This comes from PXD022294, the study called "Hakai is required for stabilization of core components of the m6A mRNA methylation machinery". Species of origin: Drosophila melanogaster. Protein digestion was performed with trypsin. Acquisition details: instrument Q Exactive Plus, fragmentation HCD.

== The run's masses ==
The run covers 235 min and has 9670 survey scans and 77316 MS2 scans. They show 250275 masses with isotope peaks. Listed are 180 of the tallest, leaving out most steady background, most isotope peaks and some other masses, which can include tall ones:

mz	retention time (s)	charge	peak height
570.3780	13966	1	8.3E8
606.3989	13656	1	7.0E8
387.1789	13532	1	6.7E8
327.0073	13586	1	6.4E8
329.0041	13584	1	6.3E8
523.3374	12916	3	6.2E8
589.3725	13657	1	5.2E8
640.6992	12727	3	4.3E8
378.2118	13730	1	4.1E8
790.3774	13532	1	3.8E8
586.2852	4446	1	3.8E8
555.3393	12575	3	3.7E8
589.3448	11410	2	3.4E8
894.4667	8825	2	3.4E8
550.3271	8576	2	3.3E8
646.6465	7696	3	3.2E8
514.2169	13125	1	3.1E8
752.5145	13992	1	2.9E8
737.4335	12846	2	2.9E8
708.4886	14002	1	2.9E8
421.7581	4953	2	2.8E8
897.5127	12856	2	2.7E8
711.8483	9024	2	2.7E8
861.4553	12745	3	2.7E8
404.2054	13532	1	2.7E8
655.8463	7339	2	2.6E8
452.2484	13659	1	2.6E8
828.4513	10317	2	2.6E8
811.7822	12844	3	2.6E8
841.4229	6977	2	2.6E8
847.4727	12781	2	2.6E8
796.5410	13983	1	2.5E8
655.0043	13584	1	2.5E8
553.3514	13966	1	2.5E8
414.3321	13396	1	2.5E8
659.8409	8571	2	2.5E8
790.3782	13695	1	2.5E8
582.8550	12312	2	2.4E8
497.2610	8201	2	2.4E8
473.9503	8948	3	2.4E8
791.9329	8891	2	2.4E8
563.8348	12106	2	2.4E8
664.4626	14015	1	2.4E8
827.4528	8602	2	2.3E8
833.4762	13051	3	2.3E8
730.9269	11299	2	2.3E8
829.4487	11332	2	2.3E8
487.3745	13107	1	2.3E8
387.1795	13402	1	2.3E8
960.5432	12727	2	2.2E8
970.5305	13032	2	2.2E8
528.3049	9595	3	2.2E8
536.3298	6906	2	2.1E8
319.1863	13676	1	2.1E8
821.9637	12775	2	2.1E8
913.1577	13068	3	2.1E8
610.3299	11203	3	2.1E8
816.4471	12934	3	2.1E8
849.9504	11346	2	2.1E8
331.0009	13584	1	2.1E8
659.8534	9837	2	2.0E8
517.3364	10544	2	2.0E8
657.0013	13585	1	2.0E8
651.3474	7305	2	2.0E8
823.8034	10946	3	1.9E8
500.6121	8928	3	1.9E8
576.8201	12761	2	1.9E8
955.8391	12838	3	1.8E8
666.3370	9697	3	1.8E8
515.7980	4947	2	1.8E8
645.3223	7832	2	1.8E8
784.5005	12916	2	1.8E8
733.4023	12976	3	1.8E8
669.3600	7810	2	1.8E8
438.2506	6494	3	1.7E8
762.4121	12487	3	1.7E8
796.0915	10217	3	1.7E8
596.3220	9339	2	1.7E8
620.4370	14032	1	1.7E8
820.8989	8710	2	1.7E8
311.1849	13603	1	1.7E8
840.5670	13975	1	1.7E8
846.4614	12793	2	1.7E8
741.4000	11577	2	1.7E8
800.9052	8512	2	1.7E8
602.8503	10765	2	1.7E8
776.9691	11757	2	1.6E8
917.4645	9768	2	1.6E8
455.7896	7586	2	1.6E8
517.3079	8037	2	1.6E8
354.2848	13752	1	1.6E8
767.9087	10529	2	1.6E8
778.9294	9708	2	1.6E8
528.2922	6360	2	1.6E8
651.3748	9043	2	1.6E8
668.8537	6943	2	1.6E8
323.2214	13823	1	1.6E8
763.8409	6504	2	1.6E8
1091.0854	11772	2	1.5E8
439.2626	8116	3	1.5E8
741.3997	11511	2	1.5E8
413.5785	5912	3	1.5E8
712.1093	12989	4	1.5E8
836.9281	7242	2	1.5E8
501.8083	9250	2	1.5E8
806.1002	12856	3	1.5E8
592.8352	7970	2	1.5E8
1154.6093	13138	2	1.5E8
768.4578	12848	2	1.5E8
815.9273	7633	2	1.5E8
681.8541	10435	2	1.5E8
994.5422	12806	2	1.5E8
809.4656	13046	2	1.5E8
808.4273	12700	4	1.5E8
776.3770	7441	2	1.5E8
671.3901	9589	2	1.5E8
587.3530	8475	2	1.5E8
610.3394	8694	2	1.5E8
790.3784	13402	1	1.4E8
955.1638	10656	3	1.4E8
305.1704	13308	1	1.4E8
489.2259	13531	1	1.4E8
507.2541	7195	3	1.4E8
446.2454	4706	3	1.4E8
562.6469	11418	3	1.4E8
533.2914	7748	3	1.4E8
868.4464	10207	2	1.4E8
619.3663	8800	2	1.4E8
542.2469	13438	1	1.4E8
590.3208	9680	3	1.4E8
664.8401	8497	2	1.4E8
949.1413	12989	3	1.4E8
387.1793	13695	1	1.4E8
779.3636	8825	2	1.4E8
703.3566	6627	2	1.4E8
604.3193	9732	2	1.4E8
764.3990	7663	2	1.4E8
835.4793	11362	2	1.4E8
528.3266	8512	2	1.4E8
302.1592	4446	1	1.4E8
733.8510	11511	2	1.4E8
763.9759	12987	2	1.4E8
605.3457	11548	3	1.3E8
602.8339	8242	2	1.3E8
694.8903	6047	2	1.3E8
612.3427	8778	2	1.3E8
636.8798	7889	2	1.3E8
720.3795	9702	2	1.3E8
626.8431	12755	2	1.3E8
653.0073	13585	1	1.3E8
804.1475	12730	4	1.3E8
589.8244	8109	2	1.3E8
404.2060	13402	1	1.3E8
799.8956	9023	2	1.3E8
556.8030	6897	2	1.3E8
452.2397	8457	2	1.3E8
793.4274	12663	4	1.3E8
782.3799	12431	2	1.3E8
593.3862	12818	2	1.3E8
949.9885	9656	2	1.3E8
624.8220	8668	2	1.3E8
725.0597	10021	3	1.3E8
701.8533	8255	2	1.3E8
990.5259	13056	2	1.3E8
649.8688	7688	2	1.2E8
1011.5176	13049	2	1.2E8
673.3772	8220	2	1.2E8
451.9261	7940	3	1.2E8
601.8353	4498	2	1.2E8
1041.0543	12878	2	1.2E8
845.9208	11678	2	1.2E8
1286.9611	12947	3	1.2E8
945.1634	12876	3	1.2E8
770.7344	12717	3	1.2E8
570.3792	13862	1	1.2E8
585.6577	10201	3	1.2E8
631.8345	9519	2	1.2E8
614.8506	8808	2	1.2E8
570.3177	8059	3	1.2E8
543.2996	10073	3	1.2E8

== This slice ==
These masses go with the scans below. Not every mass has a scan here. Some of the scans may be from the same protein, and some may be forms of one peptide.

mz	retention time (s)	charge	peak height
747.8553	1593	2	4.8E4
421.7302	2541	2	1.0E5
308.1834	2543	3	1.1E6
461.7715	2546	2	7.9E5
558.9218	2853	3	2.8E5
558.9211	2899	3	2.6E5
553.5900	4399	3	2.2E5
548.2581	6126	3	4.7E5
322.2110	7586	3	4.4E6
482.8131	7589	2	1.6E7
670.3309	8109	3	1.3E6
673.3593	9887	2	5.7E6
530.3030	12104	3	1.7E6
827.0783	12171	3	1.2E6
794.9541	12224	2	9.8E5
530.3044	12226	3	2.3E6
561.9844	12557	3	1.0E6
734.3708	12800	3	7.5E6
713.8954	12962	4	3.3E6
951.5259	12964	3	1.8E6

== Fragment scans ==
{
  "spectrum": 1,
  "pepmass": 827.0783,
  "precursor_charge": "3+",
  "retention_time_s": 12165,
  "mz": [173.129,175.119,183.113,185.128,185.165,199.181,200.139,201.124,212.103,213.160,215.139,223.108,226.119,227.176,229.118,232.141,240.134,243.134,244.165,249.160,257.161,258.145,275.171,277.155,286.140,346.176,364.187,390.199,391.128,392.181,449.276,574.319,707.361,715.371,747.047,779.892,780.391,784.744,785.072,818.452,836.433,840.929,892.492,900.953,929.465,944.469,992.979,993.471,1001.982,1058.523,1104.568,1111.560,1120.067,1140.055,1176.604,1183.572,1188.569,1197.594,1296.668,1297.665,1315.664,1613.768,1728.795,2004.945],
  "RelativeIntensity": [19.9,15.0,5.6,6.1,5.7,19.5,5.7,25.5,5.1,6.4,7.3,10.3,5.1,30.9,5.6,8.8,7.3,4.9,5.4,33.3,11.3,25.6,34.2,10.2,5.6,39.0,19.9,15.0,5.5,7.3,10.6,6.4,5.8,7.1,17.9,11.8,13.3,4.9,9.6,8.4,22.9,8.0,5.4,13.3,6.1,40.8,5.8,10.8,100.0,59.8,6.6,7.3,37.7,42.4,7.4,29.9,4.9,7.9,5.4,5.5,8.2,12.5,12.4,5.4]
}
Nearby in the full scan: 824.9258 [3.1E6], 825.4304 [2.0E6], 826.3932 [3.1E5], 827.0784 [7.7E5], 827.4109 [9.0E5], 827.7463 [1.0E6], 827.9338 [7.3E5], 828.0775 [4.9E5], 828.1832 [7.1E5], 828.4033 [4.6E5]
Assigned peaks:
* 1001.982 = y17 2+
* 1058.523 = y18 2+
* 1140.055 = y19 2+
* 944.469 = y16 2+
* 346.176 = b3-H2O
* 275.171 = y2
* 249.160 = int YI-CO
* 1183.572 = y20 2+
* 258.145 = y2-NH3
* 201.124 = b2
* 836.433 = y14 2+
* 173.129 = a2
* 364.187 = b3
* 390.199 = y3
* 780.391 = y13 2+ M+1
* 900.953 = y15 2+
* 779.892 = y13 2+
* 257.161 = y2-H2O
* 993.471 = y17-NH3 2+
* 277.155 = int YI
* 392.181 = int YID
* 215.139 = int EL-CO
* 715.371 = y12 2+
* 574.319 = y5
* 185.128 = int AL
* 992.979 = y17-H2O 2+
* 183.113 = b2-H2O
* 229.118 = int ID
* 243.134 = int EL
Putative peptide: LSYIDSELEALEREQEAIDQK (confidence 99%)

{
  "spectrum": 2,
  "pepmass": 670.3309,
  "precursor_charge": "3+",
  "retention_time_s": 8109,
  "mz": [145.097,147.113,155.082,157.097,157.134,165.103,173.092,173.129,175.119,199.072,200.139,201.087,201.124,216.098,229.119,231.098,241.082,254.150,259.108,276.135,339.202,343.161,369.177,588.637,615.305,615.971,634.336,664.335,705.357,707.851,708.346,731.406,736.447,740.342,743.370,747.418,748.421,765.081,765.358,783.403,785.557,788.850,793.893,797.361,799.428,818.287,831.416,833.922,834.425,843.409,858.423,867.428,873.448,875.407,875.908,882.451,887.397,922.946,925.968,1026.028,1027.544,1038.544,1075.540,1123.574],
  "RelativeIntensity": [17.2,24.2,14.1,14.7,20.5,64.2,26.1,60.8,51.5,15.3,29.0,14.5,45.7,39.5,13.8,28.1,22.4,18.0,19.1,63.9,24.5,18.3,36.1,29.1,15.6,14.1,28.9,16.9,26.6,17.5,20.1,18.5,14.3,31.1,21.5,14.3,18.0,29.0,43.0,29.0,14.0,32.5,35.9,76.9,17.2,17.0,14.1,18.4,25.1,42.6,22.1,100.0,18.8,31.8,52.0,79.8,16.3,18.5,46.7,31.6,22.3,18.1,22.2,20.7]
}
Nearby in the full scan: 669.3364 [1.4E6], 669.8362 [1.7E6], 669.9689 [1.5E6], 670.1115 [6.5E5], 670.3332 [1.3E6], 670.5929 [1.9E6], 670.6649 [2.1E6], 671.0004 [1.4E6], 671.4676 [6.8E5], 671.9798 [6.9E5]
Assigned peaks:
* 867.428 = y15 2+
* 276.135 = b2
* 201.124 = y2-NH3
* 793.893 = y14 2+
* 200.139 = y2-H2O
* 147.113 = y1
* 1027.544 = y9
* 858.423 = y15-H2O 2+
* 743.370 = y13 2+
* 708.346 = y12 2+ M+1
* 259.108 = b2-NH3
* 707.851 = y12 2+
* 799.428 = y7
* 664.335 = y11 2+
Putative peptide: FQFTASYHDLHLETTAK (confidence 99%)

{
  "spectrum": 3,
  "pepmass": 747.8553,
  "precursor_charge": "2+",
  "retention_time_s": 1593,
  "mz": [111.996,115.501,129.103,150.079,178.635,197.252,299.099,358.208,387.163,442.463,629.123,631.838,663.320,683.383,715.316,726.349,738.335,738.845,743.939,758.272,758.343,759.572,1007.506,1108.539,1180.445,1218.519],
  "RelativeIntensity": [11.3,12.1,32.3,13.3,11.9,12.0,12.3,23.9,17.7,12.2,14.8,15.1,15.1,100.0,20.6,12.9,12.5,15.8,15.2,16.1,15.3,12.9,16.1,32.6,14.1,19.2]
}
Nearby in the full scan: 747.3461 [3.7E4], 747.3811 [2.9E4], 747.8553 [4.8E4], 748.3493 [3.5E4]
Assigned peaks: no ion series assigned
Putative peptide: unassigned

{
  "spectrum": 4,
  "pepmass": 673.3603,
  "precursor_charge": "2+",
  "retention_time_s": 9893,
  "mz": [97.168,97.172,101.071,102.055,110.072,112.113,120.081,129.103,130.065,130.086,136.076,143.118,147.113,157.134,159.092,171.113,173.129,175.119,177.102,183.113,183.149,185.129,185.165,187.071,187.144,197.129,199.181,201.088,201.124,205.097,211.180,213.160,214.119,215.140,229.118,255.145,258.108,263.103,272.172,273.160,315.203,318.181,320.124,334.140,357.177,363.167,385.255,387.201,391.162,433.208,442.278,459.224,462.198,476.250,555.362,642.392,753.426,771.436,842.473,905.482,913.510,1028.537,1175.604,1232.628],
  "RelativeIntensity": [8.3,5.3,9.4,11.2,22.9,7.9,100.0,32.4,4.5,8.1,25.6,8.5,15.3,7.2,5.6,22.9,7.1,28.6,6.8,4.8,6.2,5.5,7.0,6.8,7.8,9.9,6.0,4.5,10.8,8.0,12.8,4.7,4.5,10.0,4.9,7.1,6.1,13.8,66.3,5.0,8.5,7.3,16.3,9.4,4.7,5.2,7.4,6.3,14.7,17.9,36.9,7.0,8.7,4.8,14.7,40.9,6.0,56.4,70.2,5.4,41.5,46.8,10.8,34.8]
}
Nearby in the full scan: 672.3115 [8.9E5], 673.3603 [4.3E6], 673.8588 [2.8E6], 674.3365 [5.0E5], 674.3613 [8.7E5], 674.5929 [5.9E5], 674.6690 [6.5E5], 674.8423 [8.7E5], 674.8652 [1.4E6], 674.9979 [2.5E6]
Assigned peaks:
* 120.081 = imm(F)
* 842.473 = y8
* 272.172 = y2
* 771.436 = y7
* 1028.537 = y10
* 913.510 = y9
* 642.392 = y6
* 442.278 = y4
* 1232.628 = y12
* 175.119 = y1
* 171.113 = b2
* 433.208 = b4
* 320.124 = int GFD
* 391.162 = int GFDA
* 555.362 = y5
* 263.103 = int FD
* 102.055 = imm(E)
* 1175.604 = y11
* 201.124 = int SL
* 334.140 = int FDA
* 143.118 = a2
* 205.097 = int GF
* 385.255 = y3
* 318.181 = b3
* 173.129 = int SL-CO
* 255.145 = y2-NH3
* 177.102 = int GF-CO
* 187.071 = int DA
* 258.108 = int DAA
* 753.426 = y7-H2O
* 183.113 = int SL-H2O
* 201.088 = int AE
Putative peptide: IGFDAAESLGIPR (confidence 99%)

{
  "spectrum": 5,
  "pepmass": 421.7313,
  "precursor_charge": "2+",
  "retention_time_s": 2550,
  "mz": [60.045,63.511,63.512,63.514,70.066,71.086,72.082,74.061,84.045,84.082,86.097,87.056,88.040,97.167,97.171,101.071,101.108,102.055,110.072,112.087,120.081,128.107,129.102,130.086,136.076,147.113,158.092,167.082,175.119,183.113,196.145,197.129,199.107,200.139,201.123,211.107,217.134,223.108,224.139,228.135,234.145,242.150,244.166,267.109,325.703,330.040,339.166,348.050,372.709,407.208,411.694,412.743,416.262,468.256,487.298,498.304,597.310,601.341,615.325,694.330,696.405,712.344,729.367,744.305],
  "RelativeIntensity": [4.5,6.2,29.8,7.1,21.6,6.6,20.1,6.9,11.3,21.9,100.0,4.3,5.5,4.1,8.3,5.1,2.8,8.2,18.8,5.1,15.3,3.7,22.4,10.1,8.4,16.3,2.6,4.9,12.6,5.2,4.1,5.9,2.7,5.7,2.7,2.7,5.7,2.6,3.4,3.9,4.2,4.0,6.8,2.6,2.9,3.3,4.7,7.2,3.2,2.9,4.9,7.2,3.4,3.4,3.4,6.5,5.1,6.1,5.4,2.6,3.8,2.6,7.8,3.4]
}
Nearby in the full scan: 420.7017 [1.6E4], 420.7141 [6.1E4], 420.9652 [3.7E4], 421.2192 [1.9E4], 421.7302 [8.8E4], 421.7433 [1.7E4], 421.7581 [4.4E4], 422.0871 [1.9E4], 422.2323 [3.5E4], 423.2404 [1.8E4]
Assigned peaks:
* 86.097 = imm(L/I)
* 129.102 = y1-H2O
* 84.082 = imm(K-NH3)
* 70.066 = imm(P)
* 110.072 = imm(H)
* 147.113 = y1
* 120.081 = imm(F)
* 130.086 = y1-NH3
* 729.367 = y6
* 244.166 = y2
* 200.139 = a2
* 615.325 = y5
* 597.310 = y5-H2O
* 60.045 = imm(S)
* 87.056 = imm(N)
* 228.135 = b2
* 468.256 = y4
* 101.108 = imm(K)
* 211.107 = b2-NH3
* 712.344 = y6-NH3
Putative peptide: INFSHPK (confidence 98%)

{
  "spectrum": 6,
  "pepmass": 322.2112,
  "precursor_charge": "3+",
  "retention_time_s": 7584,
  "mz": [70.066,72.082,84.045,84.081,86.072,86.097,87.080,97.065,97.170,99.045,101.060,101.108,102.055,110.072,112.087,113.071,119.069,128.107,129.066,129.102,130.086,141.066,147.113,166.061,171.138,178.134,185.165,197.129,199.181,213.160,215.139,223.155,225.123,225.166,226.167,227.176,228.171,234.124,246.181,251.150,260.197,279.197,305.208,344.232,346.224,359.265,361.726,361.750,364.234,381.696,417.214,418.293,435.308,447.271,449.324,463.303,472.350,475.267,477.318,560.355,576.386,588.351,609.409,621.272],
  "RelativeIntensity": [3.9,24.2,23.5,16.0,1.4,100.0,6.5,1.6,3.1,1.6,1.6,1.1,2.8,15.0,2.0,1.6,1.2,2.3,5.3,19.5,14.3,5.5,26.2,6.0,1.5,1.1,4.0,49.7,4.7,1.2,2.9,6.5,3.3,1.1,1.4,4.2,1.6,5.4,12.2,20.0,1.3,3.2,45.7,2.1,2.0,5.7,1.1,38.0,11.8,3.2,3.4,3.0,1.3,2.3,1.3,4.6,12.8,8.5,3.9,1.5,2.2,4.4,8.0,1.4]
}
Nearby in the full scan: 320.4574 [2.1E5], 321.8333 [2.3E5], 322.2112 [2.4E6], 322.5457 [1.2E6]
Assigned peaks:
* 86.097 = imm(L/I)
* 305.208 = y5 2+
* 361.750 = y6 2+
* 147.113 = y1
* 72.082 = imm(V)
* 84.045 = imm(E-H2O)
* 251.150 = int LH
* 129.102 = y1-H2O
* 84.081 = imm(K-NH3)
* 110.072 = imm(H)
* 130.086 = y1-NH3
* 472.350 = y4
* 246.181 = y2
* 364.234 = int LLH
* 475.267 = b4-H2O
* 609.409 = y5
* 223.155 = int LH-CO
* 359.265 = y3
* 199.181 = int LL-CO
* 463.303 = int HLLV
* 588.351 = b5-H2O
* 227.176 = int LL
* 185.165 = int LV-CO
* 477.318 = int LLHL
* 225.123 = b2-H2O
* 279.197 = y7 3+
* 418.293 = y7 2+
* 215.139 = a2
* 102.055 = a1
* 228.171 = y2-H2O
* 213.160 = int LV
* 101.108 = imm(K)
Putative peptide: ELLHLLVK (confidence 99%)

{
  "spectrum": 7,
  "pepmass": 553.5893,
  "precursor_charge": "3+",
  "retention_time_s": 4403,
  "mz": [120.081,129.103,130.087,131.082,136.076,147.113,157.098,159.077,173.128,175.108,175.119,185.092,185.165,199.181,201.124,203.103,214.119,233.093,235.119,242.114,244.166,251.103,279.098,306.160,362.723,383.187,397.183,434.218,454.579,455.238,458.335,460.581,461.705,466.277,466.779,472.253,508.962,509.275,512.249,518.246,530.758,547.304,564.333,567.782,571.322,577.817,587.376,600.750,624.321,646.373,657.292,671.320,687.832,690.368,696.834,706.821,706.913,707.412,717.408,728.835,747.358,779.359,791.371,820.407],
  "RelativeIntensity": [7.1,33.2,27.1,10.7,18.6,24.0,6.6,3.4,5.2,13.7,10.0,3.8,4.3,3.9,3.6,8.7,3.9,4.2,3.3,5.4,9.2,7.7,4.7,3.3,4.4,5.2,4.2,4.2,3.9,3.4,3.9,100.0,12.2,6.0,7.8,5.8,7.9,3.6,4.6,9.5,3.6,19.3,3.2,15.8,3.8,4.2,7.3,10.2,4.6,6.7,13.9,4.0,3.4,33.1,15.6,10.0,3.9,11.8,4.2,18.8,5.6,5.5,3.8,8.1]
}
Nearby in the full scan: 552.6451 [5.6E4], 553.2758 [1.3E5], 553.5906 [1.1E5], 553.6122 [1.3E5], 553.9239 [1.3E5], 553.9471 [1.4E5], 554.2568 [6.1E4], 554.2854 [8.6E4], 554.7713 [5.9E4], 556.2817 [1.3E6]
Assigned peaks:
* 547.304 = y4
* 728.835 = y12 2+
* 696.834 = y12-CH4SO 2+
* 175.108 = a2
* 175.119 = y1
* 203.103 = b2
* 646.373 = y5
* 747.358 = y13-CH4SO 2+
* 779.359 = y13 2+
* 434.218 = y3
* 717.408 = y6
* 671.320 = y11 2+
* 185.092 = b2-H2O
* 306.160 = y2
Putative peptide: TTDDKM[Oxidation]SM[Oxidation]AVLQMR (confidence 99%)

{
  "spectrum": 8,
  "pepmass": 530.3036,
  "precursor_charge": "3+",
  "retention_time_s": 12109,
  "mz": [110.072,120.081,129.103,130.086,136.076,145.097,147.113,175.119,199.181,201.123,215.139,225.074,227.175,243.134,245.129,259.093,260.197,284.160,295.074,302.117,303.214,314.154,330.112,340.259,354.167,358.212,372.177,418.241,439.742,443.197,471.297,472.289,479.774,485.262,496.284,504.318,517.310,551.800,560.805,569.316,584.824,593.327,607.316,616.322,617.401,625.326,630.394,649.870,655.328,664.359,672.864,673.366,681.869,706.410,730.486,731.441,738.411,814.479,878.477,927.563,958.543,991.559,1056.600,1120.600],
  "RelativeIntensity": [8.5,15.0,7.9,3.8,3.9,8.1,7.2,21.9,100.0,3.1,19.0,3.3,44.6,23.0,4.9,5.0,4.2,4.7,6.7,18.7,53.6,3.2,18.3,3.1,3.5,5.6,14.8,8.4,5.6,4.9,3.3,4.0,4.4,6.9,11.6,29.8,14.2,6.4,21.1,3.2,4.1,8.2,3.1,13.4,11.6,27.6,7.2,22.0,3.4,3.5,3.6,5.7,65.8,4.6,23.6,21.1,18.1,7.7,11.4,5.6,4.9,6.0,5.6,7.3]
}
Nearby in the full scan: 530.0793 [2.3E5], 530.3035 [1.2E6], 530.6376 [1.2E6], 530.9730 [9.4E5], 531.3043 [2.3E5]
Assigned peaks:
* 199.181 = a2
* 681.869 = y11 2+
* 303.214 = y2
* 227.175 = b2
* 625.326 = y10 2+
* 243.134 = int LE
* 649.870 = y11-CH4SO 2+
* 175.119 = y1
* 560.805 = y9 2+
* 731.441 = y6
* 215.139 = int TI
* 738.411 = y12 2+
* 372.177 = int LEE
* 517.310 = y4
* 616.322 = y10-H2O 2+
* 496.284 = y8 2+
* 878.477 = y7
* 418.241 = y3
* 593.327 = y10-CH4SO 2+
* 814.479 = y7-CH4SO
* 1120.600 = y9
* 630.394 = y5
* 485.262 = int LLEE
* 551.800 = y9-H2O 2+
* 991.559 = y8
* 673.366 = y11-H2O 2+ M+1
* 439.742 = y7 2+
* 927.563 = y8-CH4SO
* 1056.600 = y9-CH4SO
* 259.093 = int EE
* 706.410 = y12-CH4SO 2+
* 672.864 = y11-H2O 2+
* 354.167 = int LEE-H2O
* 340.259 = b3
Putative peptide: LLLEELM[Oxidation]TIVDKR (confidence 99%)

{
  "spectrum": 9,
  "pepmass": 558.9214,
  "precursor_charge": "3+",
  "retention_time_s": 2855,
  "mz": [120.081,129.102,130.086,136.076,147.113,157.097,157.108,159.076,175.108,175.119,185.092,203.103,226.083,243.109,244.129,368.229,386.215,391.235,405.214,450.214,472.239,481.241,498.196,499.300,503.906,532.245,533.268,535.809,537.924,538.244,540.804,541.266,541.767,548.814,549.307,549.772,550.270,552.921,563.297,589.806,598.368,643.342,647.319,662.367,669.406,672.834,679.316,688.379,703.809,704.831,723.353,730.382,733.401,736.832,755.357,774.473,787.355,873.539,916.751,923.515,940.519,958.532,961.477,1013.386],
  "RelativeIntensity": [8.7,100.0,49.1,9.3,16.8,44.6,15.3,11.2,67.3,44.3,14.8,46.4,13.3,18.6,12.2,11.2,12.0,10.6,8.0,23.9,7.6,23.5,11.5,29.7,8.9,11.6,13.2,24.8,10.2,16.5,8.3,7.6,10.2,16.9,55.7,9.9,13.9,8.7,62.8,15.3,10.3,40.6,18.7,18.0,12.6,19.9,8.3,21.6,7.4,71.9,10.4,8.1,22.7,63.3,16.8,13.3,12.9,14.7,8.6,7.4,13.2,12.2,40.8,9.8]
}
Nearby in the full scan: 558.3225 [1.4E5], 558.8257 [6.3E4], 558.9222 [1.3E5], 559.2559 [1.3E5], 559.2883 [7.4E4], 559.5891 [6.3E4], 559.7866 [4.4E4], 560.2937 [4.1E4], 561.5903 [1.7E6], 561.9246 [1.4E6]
Against scan 7, the neutral mass is about 16.00 Da heavier. Recurring here: scan 7's b2 and y1. Shifted by that mass, divided by the ion's charge: scan 7's y3 to 450.214, y4 to 563.297, y5 to 662.367, y6 to 733.401, y11 2+ to 679.316.
Assigned peaks:
* 704.831 = y12-CH4SO 2+
* 175.108 = a2
* 736.832 = y12 2+
* 563.297 = y4
* 203.103 = b2
* 175.119 = y1
* 499.300 = y4-CH4SO
* 450.214 = y3
* 733.401 = y6
* 647.319 = y11-CH4SO 2+
* 662.367 = y5
* 755.357 = y13-CH4SO 2+
* 157.108 = y1-H2O
* 185.092 = b2-H2O
* 787.355 = y13 2+
* 669.406 = y6-CH4SO
* 386.215 = y3-CH4SO
* 498.196 = b9-H2O 2+
* 598.368 = y5-CH4SO
* 1013.386 = b9
* 552.921 = prec-H2O 3+
* 679.316 = y11 2+
Putative peptide: TTDDKMSM[Dioxidation]AVLQM[Oxidation]R (confidence 60%); TTDDKM[Dioxidation]SMAVLQM[Oxidation]R (confidence 25%)

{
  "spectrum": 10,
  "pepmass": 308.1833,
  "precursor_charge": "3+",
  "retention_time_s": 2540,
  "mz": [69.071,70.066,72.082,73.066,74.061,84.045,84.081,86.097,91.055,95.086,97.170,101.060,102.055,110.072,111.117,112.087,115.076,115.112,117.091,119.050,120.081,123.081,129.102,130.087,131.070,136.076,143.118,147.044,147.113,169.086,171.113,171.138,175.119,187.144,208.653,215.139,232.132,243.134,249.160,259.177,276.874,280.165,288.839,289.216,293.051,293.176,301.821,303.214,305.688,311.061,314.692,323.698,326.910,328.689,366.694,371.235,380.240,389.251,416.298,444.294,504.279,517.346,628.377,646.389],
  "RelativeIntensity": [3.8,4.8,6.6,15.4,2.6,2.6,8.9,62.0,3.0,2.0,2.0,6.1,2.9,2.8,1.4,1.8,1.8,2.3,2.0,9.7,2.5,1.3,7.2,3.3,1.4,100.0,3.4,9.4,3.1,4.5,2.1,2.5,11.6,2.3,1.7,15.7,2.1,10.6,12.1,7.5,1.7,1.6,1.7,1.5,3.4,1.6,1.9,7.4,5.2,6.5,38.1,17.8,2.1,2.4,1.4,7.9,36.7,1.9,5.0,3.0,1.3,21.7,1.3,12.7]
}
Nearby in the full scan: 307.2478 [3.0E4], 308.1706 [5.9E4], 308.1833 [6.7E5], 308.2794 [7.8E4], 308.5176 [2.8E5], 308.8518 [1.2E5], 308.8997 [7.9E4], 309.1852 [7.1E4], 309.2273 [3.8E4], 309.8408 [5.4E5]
Assigned peaks:
* 136.076 = imm(Y)
* 86.097 = imm(L/I)
* 314.692 = y5-H2O 2+
* 380.240 = y6 2+
* 517.346 = y4
* 323.698 = y5 2+
* 215.139 = int TI
* 646.389 = y5
* 249.160 = a2
* 175.119 = y1
* 243.134 = int IE
* 84.081 = imm(K-NH3)
* 371.235 = y6-H2O 2+
* 259.177 = y4 2+
* 303.214 = y2
* 416.298 = y3
* 102.055 = imm(E)
* 74.061 = imm(T)
* 84.045 = imm(E-H2O)
* 187.144 = int TI-CO
* 112.087 = imm(R-NH3)
* 208.653 = y3 2+
* 628.377 = y5-H2O
Putative peptide: YIETIKR (confidence 99%)

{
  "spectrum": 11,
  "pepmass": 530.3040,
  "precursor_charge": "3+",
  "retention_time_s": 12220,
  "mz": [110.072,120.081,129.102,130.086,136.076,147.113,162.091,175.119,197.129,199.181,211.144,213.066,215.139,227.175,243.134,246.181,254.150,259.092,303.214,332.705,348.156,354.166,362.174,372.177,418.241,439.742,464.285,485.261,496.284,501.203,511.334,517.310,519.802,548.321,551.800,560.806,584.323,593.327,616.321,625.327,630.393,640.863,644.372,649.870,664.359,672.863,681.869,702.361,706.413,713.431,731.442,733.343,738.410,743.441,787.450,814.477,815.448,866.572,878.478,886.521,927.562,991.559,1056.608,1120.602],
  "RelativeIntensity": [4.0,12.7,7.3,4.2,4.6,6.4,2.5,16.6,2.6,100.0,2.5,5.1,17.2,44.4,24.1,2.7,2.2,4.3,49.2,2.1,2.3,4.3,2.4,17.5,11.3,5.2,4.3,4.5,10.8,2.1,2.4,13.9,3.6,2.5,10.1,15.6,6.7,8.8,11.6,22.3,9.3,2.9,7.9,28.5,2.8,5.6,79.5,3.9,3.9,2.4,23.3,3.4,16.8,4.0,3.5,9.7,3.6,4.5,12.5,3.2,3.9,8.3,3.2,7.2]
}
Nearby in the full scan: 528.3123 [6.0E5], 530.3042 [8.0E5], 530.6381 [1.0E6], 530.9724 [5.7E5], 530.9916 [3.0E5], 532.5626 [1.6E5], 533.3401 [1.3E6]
The same precursor as scan 8, but 2 min later. The peaks in common include that scan's y7 2+, y8, y8 2+, y9, y9 2+, y10 2+, y11 2+ and y12 2+.
Assigned peaks:
* 199.181 = a2
* 681.869 = y11 2+
* 303.214 = y2
* 227.175 = b2
* 649.870 = y11-CH4SO 2+
* 243.134 = int LE
* 731.442 = y6
* 625.327 = y10 2+
* 372.177 = int LEE
* 215.139 = int TI
* 738.410 = y12 2+
* 175.119 = y1
* 560.806 = y9 2+
* 517.310 = y4
* 878.478 = y7
* 616.321 = y10-H2O 2+
* 418.241 = y3
* 496.284 = y8 2+
* 551.800 = y9-H2O 2+
* 814.477 = y7-CH4SO
* 630.393 = y5
* 593.327 = y10-CH4SO 2+
* 991.559 = y8
* 1120.602 = y9
* 672.863 = y11-H2O 2+
* 439.742 = y7 2+
* 485.261 = int LLEE
* 354.166 = int LEE-H2O
* 464.285 = y8-CH4SO 2+
* 259.092 = int EE
* 927.562 = y8-CH4SO
* 706.413 = y12-CH4SO 2+
* 1056.608 = y9-CH4SO
* 197.129 = int TI-H2O
* 713.431 = y6-H2O
* 362.174 = int LM[Oxidation]T
Putative peptide: LLLEELM[Oxidation]TIVDKR (confidence 99%)

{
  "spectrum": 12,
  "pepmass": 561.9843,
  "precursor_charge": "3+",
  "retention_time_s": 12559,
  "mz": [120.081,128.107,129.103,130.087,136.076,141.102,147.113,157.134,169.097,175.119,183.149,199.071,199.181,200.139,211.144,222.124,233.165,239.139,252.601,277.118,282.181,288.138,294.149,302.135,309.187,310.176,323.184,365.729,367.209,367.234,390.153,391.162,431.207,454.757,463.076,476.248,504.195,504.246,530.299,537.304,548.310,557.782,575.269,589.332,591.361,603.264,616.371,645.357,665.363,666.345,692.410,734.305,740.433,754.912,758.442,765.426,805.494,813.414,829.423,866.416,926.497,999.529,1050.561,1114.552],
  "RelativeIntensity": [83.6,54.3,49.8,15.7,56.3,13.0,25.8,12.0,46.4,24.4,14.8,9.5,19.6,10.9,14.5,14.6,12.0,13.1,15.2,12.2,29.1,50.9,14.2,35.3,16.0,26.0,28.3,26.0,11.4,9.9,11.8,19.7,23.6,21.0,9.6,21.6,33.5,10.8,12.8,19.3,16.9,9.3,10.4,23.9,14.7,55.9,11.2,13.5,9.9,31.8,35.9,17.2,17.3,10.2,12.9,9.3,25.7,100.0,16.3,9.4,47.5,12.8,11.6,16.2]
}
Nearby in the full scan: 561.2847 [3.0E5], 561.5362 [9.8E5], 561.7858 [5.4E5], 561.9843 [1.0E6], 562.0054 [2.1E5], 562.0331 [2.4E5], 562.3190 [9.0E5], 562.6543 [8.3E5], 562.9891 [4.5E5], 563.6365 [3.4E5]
Assigned peaks: no ion series assigned
Putative peptide: none found

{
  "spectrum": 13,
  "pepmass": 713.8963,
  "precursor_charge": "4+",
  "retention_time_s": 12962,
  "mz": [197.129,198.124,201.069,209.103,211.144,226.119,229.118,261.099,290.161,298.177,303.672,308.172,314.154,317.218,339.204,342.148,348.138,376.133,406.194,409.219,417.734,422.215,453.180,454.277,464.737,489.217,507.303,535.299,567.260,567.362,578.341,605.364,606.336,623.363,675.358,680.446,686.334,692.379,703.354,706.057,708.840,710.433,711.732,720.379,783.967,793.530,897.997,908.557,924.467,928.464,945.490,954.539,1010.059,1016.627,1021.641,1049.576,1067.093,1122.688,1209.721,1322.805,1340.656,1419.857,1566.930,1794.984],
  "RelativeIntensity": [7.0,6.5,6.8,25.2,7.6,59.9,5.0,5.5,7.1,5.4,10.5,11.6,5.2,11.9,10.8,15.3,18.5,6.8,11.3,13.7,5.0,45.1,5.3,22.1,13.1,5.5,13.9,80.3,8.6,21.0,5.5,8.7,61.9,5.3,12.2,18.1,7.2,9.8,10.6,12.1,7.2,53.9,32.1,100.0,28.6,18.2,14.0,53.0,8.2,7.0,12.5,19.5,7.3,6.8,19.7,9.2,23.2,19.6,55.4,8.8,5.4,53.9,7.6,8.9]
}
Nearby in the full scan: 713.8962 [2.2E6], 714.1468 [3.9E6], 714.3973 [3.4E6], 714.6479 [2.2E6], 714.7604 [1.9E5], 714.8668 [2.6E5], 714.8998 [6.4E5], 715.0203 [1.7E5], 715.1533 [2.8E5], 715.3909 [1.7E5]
Assigned peaks:
* 720.379 = b7
* 535.299 = b5
* 606.336 = b6
* 226.119 = int PQ
* 1209.721 = y11
* 710.433 = y13 2+
* 1419.857 = y13
* 908.557 = y8
* 422.215 = b4
* 711.732 = y18 3+
* 783.967 = y14 2+
* 209.103 = b2
* 1067.093 = y18 2+
* 454.277 = y4
* 567.362 = y5
* 1021.641 = y9
* 1122.688 = y10
* 954.539 = y16 2+
* 348.138 = int C[Nethylmaleimide]F-CO
* 793.530 = y7
* 680.446 = y6
* 342.148 = int LC[Nethylmaleimide]
* 897.997 = y15 2+
* 507.303 = a5
* 409.219 = b8 2+
* 464.737 = b9-NH3 2+
* 945.490 = b9
* 317.218 = y3
* 308.172 = b3
* 339.204 = int PQL
* 703.354 = b7-NH3
* 303.672 = b6 2+
* 1794.984 = y15
* 1322.805 = y12
* 605.364 = y11 2+
* 567.260 = int PQLC[Nethylmaleimide]
* 1566.930 = y14
* 211.144 = int PI
* 1010.059 = y17-NH3 2+
* 708.840 = b12-NH3 2+
* 290.161 = b3-H2O
* 928.464 = b9-NH3
* 376.133 = int C[Nethylmaleimide]F
* 198.124 = int PQ-CO
* 489.217 = int LC[Nethylmaleimide]F
* 578.341 = a6
* 298.177 = int PIS
* 314.154 = int LC[Nethylmaleimide]-CO
* 229.118 = int ID
Putative peptide: HAVNIANPQLC[Nethylmaleimide]FPISTIDLLLHGLK (confidence 99%)

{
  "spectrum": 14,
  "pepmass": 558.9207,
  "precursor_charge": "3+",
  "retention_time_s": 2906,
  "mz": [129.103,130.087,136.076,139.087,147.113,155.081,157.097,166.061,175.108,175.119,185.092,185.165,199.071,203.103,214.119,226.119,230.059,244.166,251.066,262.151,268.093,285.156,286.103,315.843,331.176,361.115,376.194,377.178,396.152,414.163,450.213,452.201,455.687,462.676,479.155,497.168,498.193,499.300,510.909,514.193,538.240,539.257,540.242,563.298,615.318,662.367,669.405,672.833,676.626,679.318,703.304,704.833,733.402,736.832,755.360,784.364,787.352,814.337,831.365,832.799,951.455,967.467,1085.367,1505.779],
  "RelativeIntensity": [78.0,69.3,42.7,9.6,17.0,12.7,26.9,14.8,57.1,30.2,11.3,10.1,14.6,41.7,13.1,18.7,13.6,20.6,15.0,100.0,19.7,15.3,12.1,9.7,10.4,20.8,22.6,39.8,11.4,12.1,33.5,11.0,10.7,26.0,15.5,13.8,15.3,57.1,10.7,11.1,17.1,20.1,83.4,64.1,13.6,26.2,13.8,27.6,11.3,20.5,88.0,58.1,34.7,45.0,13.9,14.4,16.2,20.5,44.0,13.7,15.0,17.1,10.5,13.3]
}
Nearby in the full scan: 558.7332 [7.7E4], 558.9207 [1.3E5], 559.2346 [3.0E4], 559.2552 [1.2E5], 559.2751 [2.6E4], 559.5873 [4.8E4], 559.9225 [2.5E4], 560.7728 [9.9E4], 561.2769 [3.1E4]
Relative to scan 7, this peptide measures about 15.99 Da heavier. Shared peaks include that scan's b2 and y1. Shifted by that mass, divided by the ion's charge: that scan's y3 to 450.213, y4 to 563.298, y5 to 662.367, y6 to 733.402, y11 2+ to 679.318.
Assigned peaks:
* 563.298 = y4
* 704.833 = y12-CH4SO 2+
* 175.108 = a2
* 499.300 = y4-CH4SO
* 736.832 = y12 2+
* 203.103 = b2
* 733.402 = y6
* 450.213 = y3
* 175.119 = y1
* 662.367 = y5
* 462.676 = b8-H2O 2+
* 679.318 = y11 2+
* 787.352 = y13 2+
* 498.193 = b9-H2O 2+
* 755.360 = y13-CH4SO 2+
* 669.405 = y6-CH4SO
* 185.092 = b2-H2O
Putative peptide: TTDDKMSM[Dioxidation]AVLQM[Oxidation]R (confidence 65%); TTDDKM[Dioxidation]SMAVLQM[Oxidation]R (confidence 20%)

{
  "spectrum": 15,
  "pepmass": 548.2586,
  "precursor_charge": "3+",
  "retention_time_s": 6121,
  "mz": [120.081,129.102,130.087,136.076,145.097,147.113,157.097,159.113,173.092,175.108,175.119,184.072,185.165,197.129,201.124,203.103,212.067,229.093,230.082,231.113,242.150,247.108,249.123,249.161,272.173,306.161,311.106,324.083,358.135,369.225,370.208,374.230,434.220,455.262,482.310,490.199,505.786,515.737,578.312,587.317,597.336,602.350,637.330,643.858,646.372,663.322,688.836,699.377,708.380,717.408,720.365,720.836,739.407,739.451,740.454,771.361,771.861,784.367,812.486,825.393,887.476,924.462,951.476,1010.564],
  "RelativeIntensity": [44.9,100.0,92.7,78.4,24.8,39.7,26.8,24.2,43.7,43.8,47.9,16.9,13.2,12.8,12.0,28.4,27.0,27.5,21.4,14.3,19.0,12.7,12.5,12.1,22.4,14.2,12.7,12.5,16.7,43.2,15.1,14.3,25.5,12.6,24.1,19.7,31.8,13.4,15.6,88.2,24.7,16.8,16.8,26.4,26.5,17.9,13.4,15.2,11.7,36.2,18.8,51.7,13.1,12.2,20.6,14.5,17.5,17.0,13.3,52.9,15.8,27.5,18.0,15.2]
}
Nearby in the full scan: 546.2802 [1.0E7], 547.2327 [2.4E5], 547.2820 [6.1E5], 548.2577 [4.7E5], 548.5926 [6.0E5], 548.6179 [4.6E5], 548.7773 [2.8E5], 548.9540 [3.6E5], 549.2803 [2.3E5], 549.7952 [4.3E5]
Against scan 7, this peptide measures about 15.99 Da lighter. The peaks in common include that scan's b2, y1, y2, y3, y5 and y6. Shifted by that mass, divided by the ion's charge: that scan's y11 2+ to 663.322, y12 2+ to 720.836, y13 2+ to 771.361.
Assigned peaks:
* 720.836 = y12 2+
* 175.119 = y1
* 175.108 = a2
* 717.408 = y6
* 203.103 = b2
* 646.372 = y5
* 434.220 = y3
* 490.199 = b9-H2O 2+
* 951.476 = y8
* 663.322 = y11 2+
* 771.861 = y13 2+ M+1
* 887.476 = y8-CH4SO
* 771.361 = y13 2+
* 306.161 = y2
* 688.836 = y12-CH4SO 2+
Putative peptide: TTDDKMSM[Oxidation]AVLQMR (confidence 95%)
Likely also present: NNEIYTGIHGGEVIK, 3+, precursor 548.62. Ions: y1 147.113, b2 229.093, b3 358.135, y6 602.350, y7 739.407, y10 1010.564

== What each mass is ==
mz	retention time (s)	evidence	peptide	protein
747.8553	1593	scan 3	no label	-
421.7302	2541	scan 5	INFSHPK	Ehbp1
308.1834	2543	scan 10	YIETIKR	Nup160
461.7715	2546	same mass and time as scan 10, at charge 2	YIETIKR	Nup160
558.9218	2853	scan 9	TTDDKMSM[Dioxidation]AVLQM[Oxidation]R (site uncertain)	Nup160
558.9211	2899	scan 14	TTDDKMSM[Dioxidation]AVLQM[Oxidation]R (site uncertain)	Nup160
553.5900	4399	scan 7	TTDDKM[Oxidation]SM[Oxidation]AVLQMR	Nup160
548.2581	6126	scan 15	TTDDKMSM[Oxidation]AVLQMR	Nup160
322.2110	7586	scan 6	ELLHLLVK	Nup160
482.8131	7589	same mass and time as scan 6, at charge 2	ELLHLLVK	Nup160
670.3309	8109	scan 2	FQFTASYHDLHLETTAK	Ehbp1
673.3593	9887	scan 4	IGFDAAESLGIPR	Ehbp1
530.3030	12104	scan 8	LLLEELM[Oxidation]TIVDKR	Ehbp1
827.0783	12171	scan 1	LSYIDSELEALEREQEAIDQK	Ehbp1
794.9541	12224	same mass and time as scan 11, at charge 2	LLLEELM[Oxidation]TIVDKR	Ehbp1
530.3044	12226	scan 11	LLLEELM[Oxidation]TIVDKR	Ehbp1
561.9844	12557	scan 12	no label	-
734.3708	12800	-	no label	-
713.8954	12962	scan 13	HAVNIANPQLC[Nethylmaleimide]FPISTIDLLLHGLK	Nup160
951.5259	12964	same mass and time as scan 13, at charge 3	HAVNIANPQLC[Nethylmaleimide]FPISTIDLLLHGLK	Nup160

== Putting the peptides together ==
- Scans 1, 2, 4, 5, 8 and 11: 5 peptides of Eps15 homology domain containing protein-binding protein 1, isoform F (Ehbp1, A4UZL3). These scans cover residues 18-34, 521-533, 596-602, 799-819 and 1090-1102 of its 1141 residues.
- Scans 6, 7, 9, 10, 13, 14 and 15: 4 peptides of Nuclear pore complex protein Nup160 homolog (Nup160, Q9VKJ3). These scans cover residues 1300-1307, 1337-1361 and 1384-1404 of its 1411 residues.